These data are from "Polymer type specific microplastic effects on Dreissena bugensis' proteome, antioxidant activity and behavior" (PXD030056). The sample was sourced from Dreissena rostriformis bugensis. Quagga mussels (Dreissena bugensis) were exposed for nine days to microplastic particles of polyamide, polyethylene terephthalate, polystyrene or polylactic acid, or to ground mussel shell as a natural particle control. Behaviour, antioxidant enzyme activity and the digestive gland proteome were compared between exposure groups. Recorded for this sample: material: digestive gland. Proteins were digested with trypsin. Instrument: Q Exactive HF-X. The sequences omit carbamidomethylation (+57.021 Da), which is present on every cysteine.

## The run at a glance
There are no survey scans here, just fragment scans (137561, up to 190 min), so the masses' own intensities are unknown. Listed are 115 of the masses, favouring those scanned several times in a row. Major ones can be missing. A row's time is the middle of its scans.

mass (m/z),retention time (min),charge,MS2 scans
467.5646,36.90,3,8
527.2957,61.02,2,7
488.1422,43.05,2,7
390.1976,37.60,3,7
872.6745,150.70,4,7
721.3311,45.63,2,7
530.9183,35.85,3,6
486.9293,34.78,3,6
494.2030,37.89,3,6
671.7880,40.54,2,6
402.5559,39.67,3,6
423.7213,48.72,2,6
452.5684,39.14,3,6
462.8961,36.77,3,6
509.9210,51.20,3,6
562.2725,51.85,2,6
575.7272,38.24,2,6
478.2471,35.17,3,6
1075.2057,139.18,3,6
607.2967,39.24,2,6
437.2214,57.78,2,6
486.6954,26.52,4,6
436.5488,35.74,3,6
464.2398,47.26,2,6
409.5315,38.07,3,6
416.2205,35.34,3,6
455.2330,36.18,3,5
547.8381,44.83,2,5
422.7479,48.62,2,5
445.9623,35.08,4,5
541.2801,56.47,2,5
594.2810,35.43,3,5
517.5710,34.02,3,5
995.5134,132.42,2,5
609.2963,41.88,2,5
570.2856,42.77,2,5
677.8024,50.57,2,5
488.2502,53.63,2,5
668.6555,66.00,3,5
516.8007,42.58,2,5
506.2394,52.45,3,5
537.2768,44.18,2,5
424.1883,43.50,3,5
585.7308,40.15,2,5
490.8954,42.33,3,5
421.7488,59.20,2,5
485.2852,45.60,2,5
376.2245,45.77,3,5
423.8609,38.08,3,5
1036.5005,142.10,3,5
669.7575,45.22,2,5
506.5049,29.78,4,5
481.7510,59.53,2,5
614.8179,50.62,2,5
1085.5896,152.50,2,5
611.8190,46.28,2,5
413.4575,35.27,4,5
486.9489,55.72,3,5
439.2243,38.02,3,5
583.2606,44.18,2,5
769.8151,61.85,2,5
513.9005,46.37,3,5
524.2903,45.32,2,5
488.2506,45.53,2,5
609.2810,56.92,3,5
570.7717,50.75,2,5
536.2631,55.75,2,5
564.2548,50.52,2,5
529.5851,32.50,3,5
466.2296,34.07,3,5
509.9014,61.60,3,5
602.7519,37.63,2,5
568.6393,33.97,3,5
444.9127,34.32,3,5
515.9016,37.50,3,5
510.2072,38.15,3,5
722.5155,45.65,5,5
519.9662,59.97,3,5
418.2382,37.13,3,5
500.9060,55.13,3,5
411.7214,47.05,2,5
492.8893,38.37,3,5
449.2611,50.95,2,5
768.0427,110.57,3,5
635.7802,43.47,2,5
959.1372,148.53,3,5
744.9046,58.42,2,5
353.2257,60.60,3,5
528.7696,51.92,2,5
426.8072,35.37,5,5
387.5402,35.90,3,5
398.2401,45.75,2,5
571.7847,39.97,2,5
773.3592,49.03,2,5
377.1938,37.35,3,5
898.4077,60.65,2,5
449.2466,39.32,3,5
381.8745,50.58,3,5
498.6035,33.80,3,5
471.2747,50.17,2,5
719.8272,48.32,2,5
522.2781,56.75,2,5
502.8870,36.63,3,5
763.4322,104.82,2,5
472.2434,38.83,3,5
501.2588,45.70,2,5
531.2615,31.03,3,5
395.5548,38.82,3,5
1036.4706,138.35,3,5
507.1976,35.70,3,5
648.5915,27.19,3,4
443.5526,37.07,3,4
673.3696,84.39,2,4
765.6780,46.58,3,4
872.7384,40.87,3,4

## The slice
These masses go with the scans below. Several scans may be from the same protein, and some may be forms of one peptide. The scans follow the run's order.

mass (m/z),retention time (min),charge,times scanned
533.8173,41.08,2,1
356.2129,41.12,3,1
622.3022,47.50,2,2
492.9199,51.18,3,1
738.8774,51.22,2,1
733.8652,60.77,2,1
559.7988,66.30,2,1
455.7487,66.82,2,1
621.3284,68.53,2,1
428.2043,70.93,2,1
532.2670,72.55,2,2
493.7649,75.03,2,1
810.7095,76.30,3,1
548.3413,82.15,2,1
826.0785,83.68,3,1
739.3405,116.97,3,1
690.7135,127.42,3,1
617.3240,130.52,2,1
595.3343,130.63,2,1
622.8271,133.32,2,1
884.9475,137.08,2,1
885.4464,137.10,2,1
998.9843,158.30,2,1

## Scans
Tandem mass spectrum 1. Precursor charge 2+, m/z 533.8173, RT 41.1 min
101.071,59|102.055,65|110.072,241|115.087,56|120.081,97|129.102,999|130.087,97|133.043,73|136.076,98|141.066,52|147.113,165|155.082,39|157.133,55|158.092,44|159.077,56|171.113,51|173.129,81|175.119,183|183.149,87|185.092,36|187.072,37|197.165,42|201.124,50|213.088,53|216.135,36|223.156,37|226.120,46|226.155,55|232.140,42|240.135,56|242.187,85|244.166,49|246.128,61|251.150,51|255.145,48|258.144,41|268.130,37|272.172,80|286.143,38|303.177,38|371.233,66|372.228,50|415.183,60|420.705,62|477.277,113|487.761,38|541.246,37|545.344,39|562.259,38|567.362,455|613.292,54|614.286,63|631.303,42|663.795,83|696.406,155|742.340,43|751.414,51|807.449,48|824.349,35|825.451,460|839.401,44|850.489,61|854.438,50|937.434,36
First choice: LKEEPVVPR
Match confidence: 99%
From: Uncharacterized protein (DPMN_048519, A0A9D4DBR8, Dreissena polymorpha)
Labelled peaks: 825.451: y7, 567.362: y5, 175.119: y1, 696.406: b6, 477.277: y8(2+), 242.187: b2, 272.172: y2, 371.233: b3, 102.055: imm. E, 807.449: y7-H2O, 255.145: y2-NH3, 158.092: y1-NH3

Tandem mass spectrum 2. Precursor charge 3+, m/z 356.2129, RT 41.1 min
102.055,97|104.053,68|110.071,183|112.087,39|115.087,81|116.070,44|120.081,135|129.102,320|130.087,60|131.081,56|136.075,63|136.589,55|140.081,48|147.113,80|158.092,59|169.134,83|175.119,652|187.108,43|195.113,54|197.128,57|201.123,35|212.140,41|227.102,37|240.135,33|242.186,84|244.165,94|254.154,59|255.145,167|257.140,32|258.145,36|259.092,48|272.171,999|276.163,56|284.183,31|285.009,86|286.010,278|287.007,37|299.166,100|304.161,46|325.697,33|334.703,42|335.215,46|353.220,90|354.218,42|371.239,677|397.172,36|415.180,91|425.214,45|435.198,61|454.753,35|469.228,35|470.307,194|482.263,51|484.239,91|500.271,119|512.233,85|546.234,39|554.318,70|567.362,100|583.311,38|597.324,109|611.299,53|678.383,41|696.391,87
Same neutral mass as scan 1, at another charge and at about the same time. The peaks in common include that scan's b2, b6, y1, y2 and y5.
First choice: LKEEPVVPR
Match confidence: 98%
From: Uncharacterized protein (DPMN_048519, A0A9D4DBR8, Dreissena polymorpha)
Labelled peaks: 272.171: y2, 371.239: y3, 175.119: y1, 470.307: y4, 255.145: y2-NH3, 500.271: b4, 597.324: b5, 299.166: b5(2+), 567.362: y5, 102.055: imm. E, 484.239: int KEEP, 353.220: b3-H2O, 696.391: b6, 242.186: b2, 169.134: int PV-CO, 158.092: y1-NH3, 197.128: int PV, 136.589: y2(2+), 482.263: b4-H2O, 259.092: int EE, 678.383: b6-H2O, 112.087: imm. R-NH3, 227.102: int EP, 258.145: int KE, 240.135: int KE-H2O, 284.183: y5(2+)

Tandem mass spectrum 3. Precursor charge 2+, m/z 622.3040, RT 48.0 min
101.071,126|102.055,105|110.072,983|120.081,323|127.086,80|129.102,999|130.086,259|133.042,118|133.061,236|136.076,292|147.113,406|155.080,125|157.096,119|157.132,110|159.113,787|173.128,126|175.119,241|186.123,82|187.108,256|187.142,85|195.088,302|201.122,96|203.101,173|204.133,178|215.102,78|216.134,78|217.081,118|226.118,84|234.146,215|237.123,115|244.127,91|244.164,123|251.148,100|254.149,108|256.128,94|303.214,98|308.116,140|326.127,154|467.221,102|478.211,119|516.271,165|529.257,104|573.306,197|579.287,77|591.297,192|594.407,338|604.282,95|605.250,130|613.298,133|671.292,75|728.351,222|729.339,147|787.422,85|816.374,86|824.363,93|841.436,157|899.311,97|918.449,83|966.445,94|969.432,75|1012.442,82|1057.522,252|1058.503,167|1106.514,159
First choice: HGMMTLGPSGAGK
Match confidence: 90%
From: Uncharacterized protein (DPMN_048519, A0A9D4DBR8, Dreissena polymorpha)
Labelled peaks: 129.102: y1-H2O, 110.072: imm. H, 147.113: y1, 195.088: b2, 130.086: y1-NH3, 187.108: y2-NH3, 573.306: y7, 204.133: y2, 516.271: y6, 1106.514: y12, 326.127: b3, 308.116: b3-H2O, 613.298: prec-H2O(2+), 787.422: y9, 186.123: y2-H2O, 969.432: b10, 671.292: b6

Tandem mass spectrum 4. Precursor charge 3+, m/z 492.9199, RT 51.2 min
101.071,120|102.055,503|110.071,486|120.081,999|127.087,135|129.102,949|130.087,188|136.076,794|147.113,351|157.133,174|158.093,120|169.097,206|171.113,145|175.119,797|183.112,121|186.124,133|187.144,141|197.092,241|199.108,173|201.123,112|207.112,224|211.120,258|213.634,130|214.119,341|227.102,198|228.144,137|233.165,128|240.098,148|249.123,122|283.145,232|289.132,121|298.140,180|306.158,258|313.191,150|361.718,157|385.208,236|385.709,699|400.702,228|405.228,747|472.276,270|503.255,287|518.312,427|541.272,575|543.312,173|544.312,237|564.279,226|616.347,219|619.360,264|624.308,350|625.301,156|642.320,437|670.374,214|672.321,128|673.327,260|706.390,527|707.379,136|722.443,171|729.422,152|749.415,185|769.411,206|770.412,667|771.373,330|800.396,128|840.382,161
First choice: ARPTDTESTIVMR
Match confidence: 99%
From: Uncharacterized protein (DPMN_048519, A0A9D4DBR8, Dreissena polymorpha)
Labelled peaks: 175.119: y1, 405.228: y3, 541.272: b5, 706.390: y6, 102.055: imm. E, 642.320: b6, 518.312: y4, 624.308: b6-H2O, 619.360: y5, 211.120: b2-NH3, 306.158: y2, 840.382: b8-H2O, 625.301: y11(2+), 228.144: b2, 289.132: y2-NH3, 158.093: y1-NH3

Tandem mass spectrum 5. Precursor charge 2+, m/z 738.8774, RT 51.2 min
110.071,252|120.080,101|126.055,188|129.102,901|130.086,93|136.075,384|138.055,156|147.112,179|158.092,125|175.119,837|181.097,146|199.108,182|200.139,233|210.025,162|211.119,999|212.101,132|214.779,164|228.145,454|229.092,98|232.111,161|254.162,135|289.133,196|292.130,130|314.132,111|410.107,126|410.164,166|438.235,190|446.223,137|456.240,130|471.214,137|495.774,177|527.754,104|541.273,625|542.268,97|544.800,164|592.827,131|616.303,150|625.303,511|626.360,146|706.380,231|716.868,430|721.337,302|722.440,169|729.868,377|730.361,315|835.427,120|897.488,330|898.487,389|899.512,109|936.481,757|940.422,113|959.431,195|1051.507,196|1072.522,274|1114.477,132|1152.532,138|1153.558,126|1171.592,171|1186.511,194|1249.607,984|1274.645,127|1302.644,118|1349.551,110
The same neutral mass as scan 4, in a different charge state and at about the same time. Recurring here: scan 4's b2, b5, y1 and y11(2+).
First choice: ARPTDTESTIVMR
Match confidence: 99%
From: Uncharacterized protein (DPMN_048519, A0A9D4DBR8, Dreissena polymorpha)
Labelled peaks: 211.119: b2-NH3, 1249.607: y11, 175.119: y1, 936.481: y8, 541.273: b5, 625.303: y11(2+), 228.145: b2, 729.868: prec-H2O(2+), 730.361: prec-NH3(2+), 1072.522: b10, 289.133: y2-NH3, 1051.507: y9, 959.431: b9, 199.108: int PT, 1171.592: b11, 616.303: y11-H2O(2+), 181.097: int PT-H2O, 471.214: b9-H2O(2+), 254.162: int RP, 1274.645: a12, 158.092: y1-NH3, 835.427: y7, 1302.644: b12, 314.132: int PTD, 527.754: b10-H2O(2+)

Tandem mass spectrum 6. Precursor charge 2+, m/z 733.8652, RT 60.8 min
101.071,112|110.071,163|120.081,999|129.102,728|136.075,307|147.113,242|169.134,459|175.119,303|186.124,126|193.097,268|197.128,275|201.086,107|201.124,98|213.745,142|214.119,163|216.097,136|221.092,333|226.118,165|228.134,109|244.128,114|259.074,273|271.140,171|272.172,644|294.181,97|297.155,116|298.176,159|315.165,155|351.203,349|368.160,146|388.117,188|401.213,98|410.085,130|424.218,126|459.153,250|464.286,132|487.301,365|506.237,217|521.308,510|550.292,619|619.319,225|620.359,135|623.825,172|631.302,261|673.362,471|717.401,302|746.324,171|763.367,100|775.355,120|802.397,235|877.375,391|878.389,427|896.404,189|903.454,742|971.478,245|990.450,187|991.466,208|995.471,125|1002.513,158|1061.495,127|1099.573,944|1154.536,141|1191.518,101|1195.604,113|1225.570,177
First choice: GYFPVTEGEPSRK
Match confidence: 99%
From: a variant or close relative of Fe2OG dioxygenase domain-containing protein (DPMN_139740, A0A9D4G6A6, Dreissena polymorpha)
Labelled peaks: 120.081: imm. F, 1099.573: y10, 903.454: y8, 129.102: y1-H2O, 550.292: y10(2+), 673.362: y6, 487.301: y4, 221.092: b2, 136.075: imm. Y, 193.097: a2, 147.113: y1, 802.397: y7, 623.825: y11(2+), 298.176: int PVT, 1002.513: y9, 368.160: b3

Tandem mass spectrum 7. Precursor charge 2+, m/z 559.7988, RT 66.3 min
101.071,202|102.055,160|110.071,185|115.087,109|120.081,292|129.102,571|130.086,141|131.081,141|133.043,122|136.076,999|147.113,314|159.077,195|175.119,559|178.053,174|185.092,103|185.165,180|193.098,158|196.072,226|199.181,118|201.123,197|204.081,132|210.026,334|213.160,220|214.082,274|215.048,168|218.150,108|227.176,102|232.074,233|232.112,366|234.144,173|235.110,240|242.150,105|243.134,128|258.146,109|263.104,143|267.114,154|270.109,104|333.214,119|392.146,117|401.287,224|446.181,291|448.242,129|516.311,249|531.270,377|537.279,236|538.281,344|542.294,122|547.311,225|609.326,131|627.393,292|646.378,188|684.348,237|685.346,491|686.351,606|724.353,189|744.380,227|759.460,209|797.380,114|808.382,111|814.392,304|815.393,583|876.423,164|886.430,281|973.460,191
First choice: ACQLVVDVSK
Match confidence: 90%
From: Uncharacterized protein (DPMN_048519, A0A9D4DBR8, Dreissena polymorpha)
Labelled peaks: 129.102: y1-H2O, 147.113: y1, 232.074: b2, 547.311: y5, 759.460: y7, 101.071: imm. Q, 646.378: y6, 234.144: y2, 130.086: y1-NH3, 204.081: a2, 448.242: y4, 133.043: imm. C(cam), 333.214: y3

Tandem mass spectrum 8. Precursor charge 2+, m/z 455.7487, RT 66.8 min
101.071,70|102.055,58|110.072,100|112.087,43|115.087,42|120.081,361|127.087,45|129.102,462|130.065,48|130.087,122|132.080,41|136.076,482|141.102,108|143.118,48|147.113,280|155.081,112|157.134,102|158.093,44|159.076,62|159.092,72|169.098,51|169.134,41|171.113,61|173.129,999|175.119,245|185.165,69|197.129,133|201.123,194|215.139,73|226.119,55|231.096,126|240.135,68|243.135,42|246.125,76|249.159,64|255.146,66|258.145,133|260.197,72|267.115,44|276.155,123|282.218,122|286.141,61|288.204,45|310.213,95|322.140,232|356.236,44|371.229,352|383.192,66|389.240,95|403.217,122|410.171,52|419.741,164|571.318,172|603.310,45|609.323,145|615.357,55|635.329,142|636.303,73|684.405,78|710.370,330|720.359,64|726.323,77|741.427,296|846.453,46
First choice: SLTGYLEK
Match confidence: 98%
From: Uncharacterized protein (DPMN_048519, A0A9D4DBR8, Dreissena polymorpha)
Labelled peaks: 173.129: a2, 136.076: imm. Y, 129.102: y1-H2O, 371.229: y3-H2O, 710.370: y6, 147.113: y1, 322.140: int TGY, 201.123: b2, 609.323: y5, 197.129: int LT-H2O, 258.145: y2-H2O, 276.155: y2, 130.087: y1-NH3, 389.240: y3, 215.139: int LT, 159.076: int TG, 102.055: imm. E, 243.135: int LE

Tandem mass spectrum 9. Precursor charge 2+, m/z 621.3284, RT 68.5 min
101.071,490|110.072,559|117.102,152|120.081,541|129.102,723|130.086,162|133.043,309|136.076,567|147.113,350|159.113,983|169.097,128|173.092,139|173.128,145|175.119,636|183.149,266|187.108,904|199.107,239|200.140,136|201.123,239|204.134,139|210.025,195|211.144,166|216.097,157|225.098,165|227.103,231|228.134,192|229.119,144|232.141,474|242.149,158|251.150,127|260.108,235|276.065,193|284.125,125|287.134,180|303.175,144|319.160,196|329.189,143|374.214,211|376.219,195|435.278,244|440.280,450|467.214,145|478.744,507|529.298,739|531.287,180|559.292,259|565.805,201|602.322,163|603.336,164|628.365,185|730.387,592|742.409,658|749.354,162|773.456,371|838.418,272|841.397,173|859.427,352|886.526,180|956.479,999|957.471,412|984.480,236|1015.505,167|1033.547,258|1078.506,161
First choice: SVVPEGAAAIDGR
Match confidence: 99%
From: Afadin (DPMN_055811, A0A9D4CT44, Dreissena polymorpha)
Labelled peaks: 956.479: y10, 159.113: a2, 187.108: b2, 175.119: y1, 730.387: y8, 478.744: y10(2+), 232.141: y2, 859.427: y9, 531.287: y5, 602.322: y6, 169.097: b2-H2O, 284.125: int PEG

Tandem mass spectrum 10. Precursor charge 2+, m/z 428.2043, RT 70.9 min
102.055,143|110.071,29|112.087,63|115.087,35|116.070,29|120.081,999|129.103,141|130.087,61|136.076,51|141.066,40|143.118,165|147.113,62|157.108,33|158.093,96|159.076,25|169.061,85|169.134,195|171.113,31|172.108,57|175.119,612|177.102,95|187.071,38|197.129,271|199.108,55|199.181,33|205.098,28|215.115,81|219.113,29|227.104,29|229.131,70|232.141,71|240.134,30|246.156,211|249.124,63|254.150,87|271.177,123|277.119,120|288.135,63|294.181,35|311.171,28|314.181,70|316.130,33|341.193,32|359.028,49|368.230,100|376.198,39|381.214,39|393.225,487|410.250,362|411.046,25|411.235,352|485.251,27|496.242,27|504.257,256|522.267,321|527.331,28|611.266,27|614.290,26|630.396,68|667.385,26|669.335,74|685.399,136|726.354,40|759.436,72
First choice: EGFEFAR
Match confidence: 99%
From: Fe2OG dioxygenase domain-containing protein (DPMN_139740, A0A9D4G6A6, Dreissena polymorpha)
Labelled peaks: 120.081: imm. F, 175.119: y1, 393.225: y3, 522.267: y4, 504.257: y4-H2O, 246.156: y2, 102.055: a1, 277.119: int FE, 158.093: y1-NH3, 177.102: int GF-CO, 169.061: b2-H2O, 669.335: y5, 229.131: y2-NH3, 112.087: imm. R-NH3, 249.124: int FE-CO, 726.354: y6, 376.198: y3-NH3, 187.071: b2, 157.108: y1-H2O, 316.130: b3-H2O, 219.113: int FA, 205.098: int GF, 159.076: a2

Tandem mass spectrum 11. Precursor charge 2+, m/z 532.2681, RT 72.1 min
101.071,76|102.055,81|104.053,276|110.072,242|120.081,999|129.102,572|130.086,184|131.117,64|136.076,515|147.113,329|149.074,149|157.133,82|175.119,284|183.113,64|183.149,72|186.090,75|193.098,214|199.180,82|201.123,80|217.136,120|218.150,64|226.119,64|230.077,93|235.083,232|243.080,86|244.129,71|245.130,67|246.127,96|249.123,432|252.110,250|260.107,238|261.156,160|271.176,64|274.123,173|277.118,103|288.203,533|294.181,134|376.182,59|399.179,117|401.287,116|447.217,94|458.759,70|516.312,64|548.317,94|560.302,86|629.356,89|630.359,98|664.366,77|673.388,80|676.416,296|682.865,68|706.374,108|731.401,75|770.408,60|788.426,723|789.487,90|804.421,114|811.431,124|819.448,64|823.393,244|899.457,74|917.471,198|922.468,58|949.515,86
First choice: MQMLLADNK
Match confidence: 99%
From: Uncharacterized protein (DPMN_048519, A0A9D4DBR8, Dreissena polymorpha)
Labelled peaks: 129.102: y1-H2O, 147.113: y1, 104.053: imm. M, 260.107: b2, 130.086: y1-NH3, 261.156: y2, 804.421: y7, 447.217: y4, 243.080: b2-NH3, 560.302: y5, 673.388: y6, 101.071: imm. Q, 244.129: y2-NH3, 376.182: y3

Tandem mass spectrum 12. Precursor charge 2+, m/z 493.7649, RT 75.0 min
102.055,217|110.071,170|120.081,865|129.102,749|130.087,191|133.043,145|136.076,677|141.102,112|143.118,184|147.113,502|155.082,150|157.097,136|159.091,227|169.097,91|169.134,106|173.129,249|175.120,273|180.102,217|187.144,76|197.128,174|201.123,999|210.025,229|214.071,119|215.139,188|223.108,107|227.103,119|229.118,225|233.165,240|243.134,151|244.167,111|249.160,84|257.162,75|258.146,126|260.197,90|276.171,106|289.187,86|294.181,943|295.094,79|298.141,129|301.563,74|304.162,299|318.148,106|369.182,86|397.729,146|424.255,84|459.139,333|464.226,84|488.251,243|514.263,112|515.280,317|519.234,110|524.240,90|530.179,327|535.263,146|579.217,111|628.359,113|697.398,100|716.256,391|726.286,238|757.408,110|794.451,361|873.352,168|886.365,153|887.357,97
First choice: DLEIPEAAK isolated at M+1
Match confidence: 75%
From: Uncharacterized protein (DPMN_048519, A0A9D4DBR8, Dreissena polymorpha), if the peptide is right
Labelled peaks: 201.123: a2, 129.102: y1-H2O, 147.113: y1, 515.280: y5, 229.118: b2, 102.055: imm. E, 130.087: y1-NH3, 258.146: y5(2+), 628.359: y6, 757.408: y7, 289.187: y3

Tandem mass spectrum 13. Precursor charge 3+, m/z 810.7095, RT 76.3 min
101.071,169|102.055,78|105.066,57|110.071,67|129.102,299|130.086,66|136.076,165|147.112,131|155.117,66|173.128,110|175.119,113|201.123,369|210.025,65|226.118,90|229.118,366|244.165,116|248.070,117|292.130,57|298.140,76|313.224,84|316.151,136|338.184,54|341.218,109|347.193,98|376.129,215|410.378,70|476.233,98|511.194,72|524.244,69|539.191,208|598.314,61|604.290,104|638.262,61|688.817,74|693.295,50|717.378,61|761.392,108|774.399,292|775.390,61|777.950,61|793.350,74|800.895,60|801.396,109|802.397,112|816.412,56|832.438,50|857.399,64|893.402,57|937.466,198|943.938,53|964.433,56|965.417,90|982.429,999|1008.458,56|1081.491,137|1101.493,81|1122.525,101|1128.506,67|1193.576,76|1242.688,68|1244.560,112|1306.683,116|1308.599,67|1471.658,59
First choice: no confident match

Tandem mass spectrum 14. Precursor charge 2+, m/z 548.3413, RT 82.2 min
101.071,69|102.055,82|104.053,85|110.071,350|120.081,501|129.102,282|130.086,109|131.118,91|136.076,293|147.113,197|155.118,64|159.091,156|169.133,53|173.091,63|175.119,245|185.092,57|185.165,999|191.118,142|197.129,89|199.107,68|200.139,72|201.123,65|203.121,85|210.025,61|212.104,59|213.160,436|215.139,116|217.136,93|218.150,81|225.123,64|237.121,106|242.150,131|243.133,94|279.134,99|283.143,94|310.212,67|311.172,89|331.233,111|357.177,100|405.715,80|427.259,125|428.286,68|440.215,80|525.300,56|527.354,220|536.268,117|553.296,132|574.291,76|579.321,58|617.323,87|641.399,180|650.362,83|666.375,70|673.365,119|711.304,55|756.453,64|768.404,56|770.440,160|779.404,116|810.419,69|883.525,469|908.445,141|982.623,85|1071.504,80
First choice: IVLENPVIAK
Match confidence: 99%
From: Uncharacterized protein (DPMN_048519, A0A9D4DBR8, Dreissena polymorpha)
Labelled peaks: 185.165: a2, 883.525: y8, 213.160: b2, 129.102: y1-H2O, 527.354: y5, 147.113: y1, 641.399: y6, 770.440: y7, 331.233: y3, 130.086: y1-NH3, 357.177: int LEN, 311.172: int NPV, 102.055: imm. E, 218.150: y2, 440.215: int ENPV, 200.139: y2-H2O, 666.375: b6, 310.212: int PVI, 201.123: y2-NH3
Probably mixed in: IQVMTYEEAEKFR, charge 3, m/z 548.61; its peaks: 175.119: y1, 242.150: b2, 579.321: y4, 650.362: y5, 779.404: y6, 908.445: y7, 1071.504: y8

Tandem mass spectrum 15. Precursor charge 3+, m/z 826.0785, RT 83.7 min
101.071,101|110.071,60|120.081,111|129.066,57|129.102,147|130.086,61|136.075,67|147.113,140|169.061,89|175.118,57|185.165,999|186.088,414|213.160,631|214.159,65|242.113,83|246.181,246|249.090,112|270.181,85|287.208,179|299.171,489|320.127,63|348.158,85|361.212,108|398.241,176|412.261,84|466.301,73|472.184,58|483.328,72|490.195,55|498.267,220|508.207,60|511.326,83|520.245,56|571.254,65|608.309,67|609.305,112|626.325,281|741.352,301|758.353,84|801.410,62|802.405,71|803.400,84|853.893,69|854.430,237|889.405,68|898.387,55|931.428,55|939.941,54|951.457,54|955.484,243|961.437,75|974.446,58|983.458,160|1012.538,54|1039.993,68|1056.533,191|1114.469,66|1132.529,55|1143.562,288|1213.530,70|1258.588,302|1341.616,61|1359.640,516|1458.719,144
First choice: unassigned

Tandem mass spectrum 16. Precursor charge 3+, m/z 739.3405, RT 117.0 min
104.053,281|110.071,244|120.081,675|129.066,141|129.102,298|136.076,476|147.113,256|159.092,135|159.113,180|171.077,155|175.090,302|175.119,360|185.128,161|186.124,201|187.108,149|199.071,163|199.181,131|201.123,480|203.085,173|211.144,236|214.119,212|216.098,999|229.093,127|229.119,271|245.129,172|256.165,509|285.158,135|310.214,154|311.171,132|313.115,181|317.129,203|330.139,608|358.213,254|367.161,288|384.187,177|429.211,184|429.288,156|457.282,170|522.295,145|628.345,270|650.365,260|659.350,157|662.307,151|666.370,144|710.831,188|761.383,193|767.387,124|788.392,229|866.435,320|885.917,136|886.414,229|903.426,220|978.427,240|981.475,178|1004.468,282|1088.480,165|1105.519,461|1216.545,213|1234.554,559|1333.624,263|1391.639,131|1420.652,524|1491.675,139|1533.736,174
First choice: MANLTGHTFDFDSENFTLR
Match confidence: 90%
From: Uncharacterized protein (DPMN_048519, A0A9D4DBR8, Dreissena polymorpha)
Labelled peaks: 120.081: imm. F, 175.119: y1, 866.435: y7, 175.090: a2, 104.053: imm. M, 650.365: y5, 110.071: imm. H, 317.129: b3, 186.124: y3-H2O(2+), 761.383: y6-H2O, 981.475: y8, 203.085: b2, 1088.480: b10, 1491.675: y12
Probably mixed in: TNNVAALLSVETTDEHDFIK, charge 3, m/z 739.70; its peaks: 147.113: y1, 216.098: b2, 330.139: b3, 429.211: b4, 522.295: y4, 659.350: y5, 788.392: y6, 903.426: y7, 1004.468: y8, 1105.519: y9, 1234.554: y10, 1333.624: y11, 1420.652: y12, 1533.736: y13

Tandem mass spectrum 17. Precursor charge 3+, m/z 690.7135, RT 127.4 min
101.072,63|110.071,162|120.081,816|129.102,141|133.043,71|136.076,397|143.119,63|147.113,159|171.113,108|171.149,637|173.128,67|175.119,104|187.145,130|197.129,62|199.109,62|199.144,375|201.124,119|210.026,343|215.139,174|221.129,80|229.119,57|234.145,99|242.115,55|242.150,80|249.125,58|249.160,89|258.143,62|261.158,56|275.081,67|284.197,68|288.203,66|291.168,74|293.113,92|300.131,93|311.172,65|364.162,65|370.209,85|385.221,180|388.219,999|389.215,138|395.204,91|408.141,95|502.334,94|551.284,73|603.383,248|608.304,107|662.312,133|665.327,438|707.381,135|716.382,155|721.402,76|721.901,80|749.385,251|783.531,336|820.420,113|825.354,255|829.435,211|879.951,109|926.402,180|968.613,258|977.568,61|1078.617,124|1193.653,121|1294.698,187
First choice: VVITPEHTDTNFLTLLTR
Match confidence: 99%
From: Fe2OG dioxygenase domain-containing protein (DPMN_139740, A0A9D4G6A6, Dreissena polymorpha)
Labelled peaks: 120.081: imm. F, 171.149: a2, 199.144: b2, 603.383: y5, 829.435: y14(2+), 1294.698: y11, 110.071: imm. H, 716.382: y12(2+), 707.381: y12-H2O(2+), 1078.617: y9, 1193.653: y10, 820.420: y14-H2O(2+), 879.951: y15(2+), 175.119: y1, 502.334: y4, 364.162: int PEH, 977.568: y8

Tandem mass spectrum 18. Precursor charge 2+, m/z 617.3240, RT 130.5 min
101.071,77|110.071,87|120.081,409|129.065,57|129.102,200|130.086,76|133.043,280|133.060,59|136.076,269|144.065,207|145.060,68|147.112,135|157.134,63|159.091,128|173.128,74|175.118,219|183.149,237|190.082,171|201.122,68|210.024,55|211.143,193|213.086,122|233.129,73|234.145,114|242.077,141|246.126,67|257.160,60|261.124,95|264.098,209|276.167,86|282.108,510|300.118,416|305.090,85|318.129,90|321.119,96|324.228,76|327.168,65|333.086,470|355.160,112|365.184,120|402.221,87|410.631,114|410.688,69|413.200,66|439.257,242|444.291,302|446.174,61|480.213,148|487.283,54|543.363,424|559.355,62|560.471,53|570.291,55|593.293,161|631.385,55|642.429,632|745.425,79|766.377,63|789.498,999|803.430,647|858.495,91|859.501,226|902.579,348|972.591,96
First choice: (+42.01)-TSSLPIIDMSK
Match confidence: 99%
From: Fe2OG dioxygenase domain-containing protein (DPMN_139740, A0A9D4G6A6, Dreissena polymorpha)
Labelled peaks: 803.430: y7, 300.118: b3-H2O, 439.257: int PIID, 144.065: b1, 129.102: y1-H2O, 593.293: y5, 480.213: y4, 147.112: y1, 213.086: b2-H2O, 365.184: y3, 234.145: y2, 318.129: b3, 402.221: y7(2+), 324.228: int LPI, 130.086: y1-NH3, 413.200: b4-H2O, 570.291: int PIIDM

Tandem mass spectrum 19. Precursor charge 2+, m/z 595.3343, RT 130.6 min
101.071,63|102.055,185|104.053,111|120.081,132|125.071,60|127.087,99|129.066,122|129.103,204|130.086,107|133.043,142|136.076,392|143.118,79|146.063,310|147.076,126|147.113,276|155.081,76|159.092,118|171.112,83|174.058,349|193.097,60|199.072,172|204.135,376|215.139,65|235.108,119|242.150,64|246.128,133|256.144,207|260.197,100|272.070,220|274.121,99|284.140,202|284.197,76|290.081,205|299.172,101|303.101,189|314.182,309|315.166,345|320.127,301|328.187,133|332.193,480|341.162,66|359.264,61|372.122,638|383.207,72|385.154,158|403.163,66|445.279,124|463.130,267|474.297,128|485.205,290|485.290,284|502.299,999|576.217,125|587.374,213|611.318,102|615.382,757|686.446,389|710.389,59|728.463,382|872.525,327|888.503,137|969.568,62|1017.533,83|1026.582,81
First choice: YGPWVLDVIK
Match confidence: 85%
Next best: YGPWVIDVIK (15%)
From: Fe2OG dioxygenase domain-containing protein (DPMN_139740, A0A9D4G6A6, Dreissena polymorpha)
Labelled peaks, taking the likeliest candidate: 136.076: imm. Y, 686.446: y6, 872.525: y7, 485.290: y8(2+), 147.113: y1, 587.374: y5, 129.103: y1-H2O, 328.187: int VLD, 474.297: y4, 159.092: imm. W, 130.086: y1-NH3, 611.318: int PWVLD, 260.197: y2, 1026.582: y9, 383.207: int PWV, 341.162: int GPW, 969.568: y8, 359.264: y3, 193.097: a2, 710.389: int PWVLDV

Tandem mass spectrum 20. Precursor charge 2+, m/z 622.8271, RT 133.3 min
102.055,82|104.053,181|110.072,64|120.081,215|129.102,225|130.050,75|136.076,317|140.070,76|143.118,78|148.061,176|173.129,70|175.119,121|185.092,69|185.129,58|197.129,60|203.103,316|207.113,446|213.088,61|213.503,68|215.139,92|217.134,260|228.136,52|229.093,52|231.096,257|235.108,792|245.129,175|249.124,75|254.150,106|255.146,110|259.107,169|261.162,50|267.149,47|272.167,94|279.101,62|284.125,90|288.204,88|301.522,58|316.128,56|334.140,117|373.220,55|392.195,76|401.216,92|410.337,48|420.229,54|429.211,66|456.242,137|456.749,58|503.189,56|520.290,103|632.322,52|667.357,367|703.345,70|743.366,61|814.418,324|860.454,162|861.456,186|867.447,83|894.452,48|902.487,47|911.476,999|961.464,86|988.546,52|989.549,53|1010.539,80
First choice: YAVPFFFTPR
Match confidence: 99%
From: Fe2OG dioxygenase domain-containing protein (DPMN_139740, A0A9D4G6A6, Dreissena polymorpha)
Labelled peaks: 911.476: y7, 235.108: b2, 207.113: a2, 667.357: y5, 814.418: y6, 136.076: imm. Y, 217.134: int PF-CO, 120.081: imm. F, 245.129: int PF, 456.242: y7(2+), 175.119: y1, 255.146: y2-NH3, 520.290: y4, 1010.539: y8, 392.195: int PFF, 249.124: int FT, 197.129: int VP, 373.220: y3, 894.452: y7-NH3

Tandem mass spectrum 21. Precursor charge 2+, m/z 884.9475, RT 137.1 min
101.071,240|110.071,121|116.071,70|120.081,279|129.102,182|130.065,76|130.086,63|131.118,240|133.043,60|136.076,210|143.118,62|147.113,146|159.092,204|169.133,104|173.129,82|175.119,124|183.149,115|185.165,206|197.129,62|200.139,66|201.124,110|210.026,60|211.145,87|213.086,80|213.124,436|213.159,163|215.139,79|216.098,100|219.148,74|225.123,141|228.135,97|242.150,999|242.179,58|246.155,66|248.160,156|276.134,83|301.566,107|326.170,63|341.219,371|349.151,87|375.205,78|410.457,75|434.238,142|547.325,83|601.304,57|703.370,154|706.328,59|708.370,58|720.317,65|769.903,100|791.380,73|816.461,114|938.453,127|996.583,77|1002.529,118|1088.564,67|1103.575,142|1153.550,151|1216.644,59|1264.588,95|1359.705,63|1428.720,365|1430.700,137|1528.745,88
First choice: LQVFQSQFDELWTK
Match confidence: 99%
From: Uncharacterized protein (DPMN_048519, A0A9D4DBR8, Dreissena polymorpha)
Labelled peaks: 242.150: b2, 341.219: b3, 120.081: imm. F, 101.071: imm. Q, 159.092: imm. W, 129.102: y1-H2O, 248.160: y2, 703.370: b6, 1153.550: y9, 147.113: y1, 434.238: y3, 225.123: b2-NH3, 938.453: y7, 1264.588: y10-NH3, 547.325: y4, 375.205: int QVF, 791.380: y6, 130.086: y1-NH3, 706.328: y11-NH3(2+)

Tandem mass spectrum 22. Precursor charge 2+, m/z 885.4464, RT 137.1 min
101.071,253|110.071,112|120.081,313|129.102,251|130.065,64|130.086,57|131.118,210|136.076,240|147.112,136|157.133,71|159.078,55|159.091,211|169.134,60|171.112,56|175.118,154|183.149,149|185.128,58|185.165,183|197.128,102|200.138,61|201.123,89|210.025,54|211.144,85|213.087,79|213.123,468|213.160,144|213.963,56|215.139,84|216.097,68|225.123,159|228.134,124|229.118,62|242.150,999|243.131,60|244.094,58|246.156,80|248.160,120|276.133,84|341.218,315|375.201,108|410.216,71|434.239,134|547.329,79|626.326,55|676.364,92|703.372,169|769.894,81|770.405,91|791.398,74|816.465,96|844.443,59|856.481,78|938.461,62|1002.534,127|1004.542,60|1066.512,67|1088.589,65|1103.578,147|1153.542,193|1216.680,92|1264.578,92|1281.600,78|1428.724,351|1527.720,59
First choice: LQVFQSQFDELWTK isolated at M+1
Match confidence: 99%
From: Uncharacterized protein (DPMN_048519, A0A9D4DBR8, Dreissena polymorpha)
Labelled peaks: 242.150: b2, 341.218: b3, 120.081: imm. F, 101.071: imm. Q, 129.102: y1-H2O, 159.091: imm. W, 1153.542: y9, 703.372: b6, 225.123: b2-NH3, 147.112: y1, 434.239: y3, 248.160: y2, 375.201: int QVF, 676.364: y5, 1264.578: y10-NH3, 547.329: y4, 1281.600: y10, 791.398: y6, 1066.512: y8, 938.461: y7, 1527.720: y12, 130.086: y1-NH3

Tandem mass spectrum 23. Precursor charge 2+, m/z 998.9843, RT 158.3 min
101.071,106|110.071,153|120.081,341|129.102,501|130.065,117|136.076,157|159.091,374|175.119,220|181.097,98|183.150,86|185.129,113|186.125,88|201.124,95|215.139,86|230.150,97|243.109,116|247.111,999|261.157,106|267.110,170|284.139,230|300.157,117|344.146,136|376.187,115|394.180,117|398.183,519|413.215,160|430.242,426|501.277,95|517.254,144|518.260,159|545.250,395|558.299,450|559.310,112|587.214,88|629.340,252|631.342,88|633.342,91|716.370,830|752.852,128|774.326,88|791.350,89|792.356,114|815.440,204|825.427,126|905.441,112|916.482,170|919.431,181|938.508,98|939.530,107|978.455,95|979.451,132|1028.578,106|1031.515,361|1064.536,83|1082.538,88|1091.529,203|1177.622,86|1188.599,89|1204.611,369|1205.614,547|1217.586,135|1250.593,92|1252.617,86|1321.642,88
First choice: IDDFSETCPLLELMANK isolated at M+1
Match confidence: 30%
Next best: IAM(+15.99)TEKEFDGQLESARR (10%)
From: Uncharacterized protein (DPMN_048519, A0A9D4DBR8, Dreissena polymorpha), if the peptide is right
Labelled peaks, taking the likeliest candidate: 129.102: y1-H2O, 120.081: imm. F, 344.146: b3, 1028.578: y9, 261.157: y2, 201.124: a2, 1188.599: y10

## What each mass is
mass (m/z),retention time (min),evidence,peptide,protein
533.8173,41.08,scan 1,LKEEPVVPR,Uncharacterized protein (A0A9D4DBR8)
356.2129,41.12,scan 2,LKEEPVVPR,Uncharacterized protein (A0A9D4DBR8)
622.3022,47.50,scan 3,HGMMTLGPSGAGK,Uncharacterized protein (A0A9D4DBR8)
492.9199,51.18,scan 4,ARPTDTESTIVMR,Uncharacterized protein (A0A9D4DBR8)
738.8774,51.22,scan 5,ARPTDTESTIVMR,Uncharacterized protein (A0A9D4DBR8)
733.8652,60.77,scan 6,GYFPVTEGEPSRK,a variant or close relative of Fe2OG dioxygenase domain-containing protein (A0A9D4G6A6)
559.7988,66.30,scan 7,ACQLVVDVSK,Uncharacterized protein (A0A9D4DBR8)
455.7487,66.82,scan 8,SLTGYLEK,Uncharacterized protein (A0A9D4DBR8)
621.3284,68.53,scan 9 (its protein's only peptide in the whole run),SVVPEGAAAIDGR,Afadin (A0A9D4CT44) (rests on one peptide)
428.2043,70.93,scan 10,EGFEFAR,Fe2OG dioxygenase domain-containing protein (A0A9D4G6A6)
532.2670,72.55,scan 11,MQMLLADNK,Uncharacterized protein (A0A9D4DBR8)
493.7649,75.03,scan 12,DLEIPEAAK isolated at M+1 (uncertain),"Uncharacterized protein (A0A9D4DBR8), if the peptide is right"
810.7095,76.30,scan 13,unknown,-
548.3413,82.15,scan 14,IVLENPVIAK,Uncharacterized protein (A0A9D4DBR8)
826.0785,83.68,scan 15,unknown,-
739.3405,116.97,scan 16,MANLTGHTFDFDSENFTLR,Uncharacterized protein (A0A9D4DBR8)
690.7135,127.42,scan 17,VVITPEHTDTNFLTLLTR,Fe2OG dioxygenase domain-containing protein (A0A9D4G6A6)
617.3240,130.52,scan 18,(+42.01)-TSSLPIIDMSK,Fe2OG dioxygenase domain-containing protein (A0A9D4G6A6)
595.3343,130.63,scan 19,YGPWVLDVIK,Fe2OG dioxygenase domain-containing protein (A0A9D4G6A6)
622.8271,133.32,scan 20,YAVPFFFTPR,Fe2OG dioxygenase domain-containing protein (A0A9D4G6A6)
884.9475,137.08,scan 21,LQVFQSQFDELWTK,Uncharacterized protein (A0A9D4DBR8)
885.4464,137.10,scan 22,LQVFQSQFDELWTK isolated at M+1,Uncharacterized protein (A0A9D4DBR8)
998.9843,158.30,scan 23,IDDFSETCPLLELMANK isolated at M+1 (only a guess),"Uncharacterized protein (A0A9D4DBR8), if the peptide is right"

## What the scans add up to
- Scans 1, 2, 3, 4, 5, 7, 8, 11, 14, 16, 21 and 22: 9 peptides of Uncharacterized protein (DPMN_048519, A0A9D4DBR8, Dreissena polymorpha). These scans cover residues 207-215, 351-359, 620-629, 929-942, 1060-1078, 1263-1270, 1334-1343, 1762-1774 and 1847-1859 of its 2569 residues. Scans 12 and 23 may belong here too.
- Scans 6, 10, 17, 18, 19 and 20: 6 peptides of Fe2OG dioxygenase domain-containing protein (DPMN_139740, A0A9D4G6A6, Dreissena polymorpha) or of its close relatives.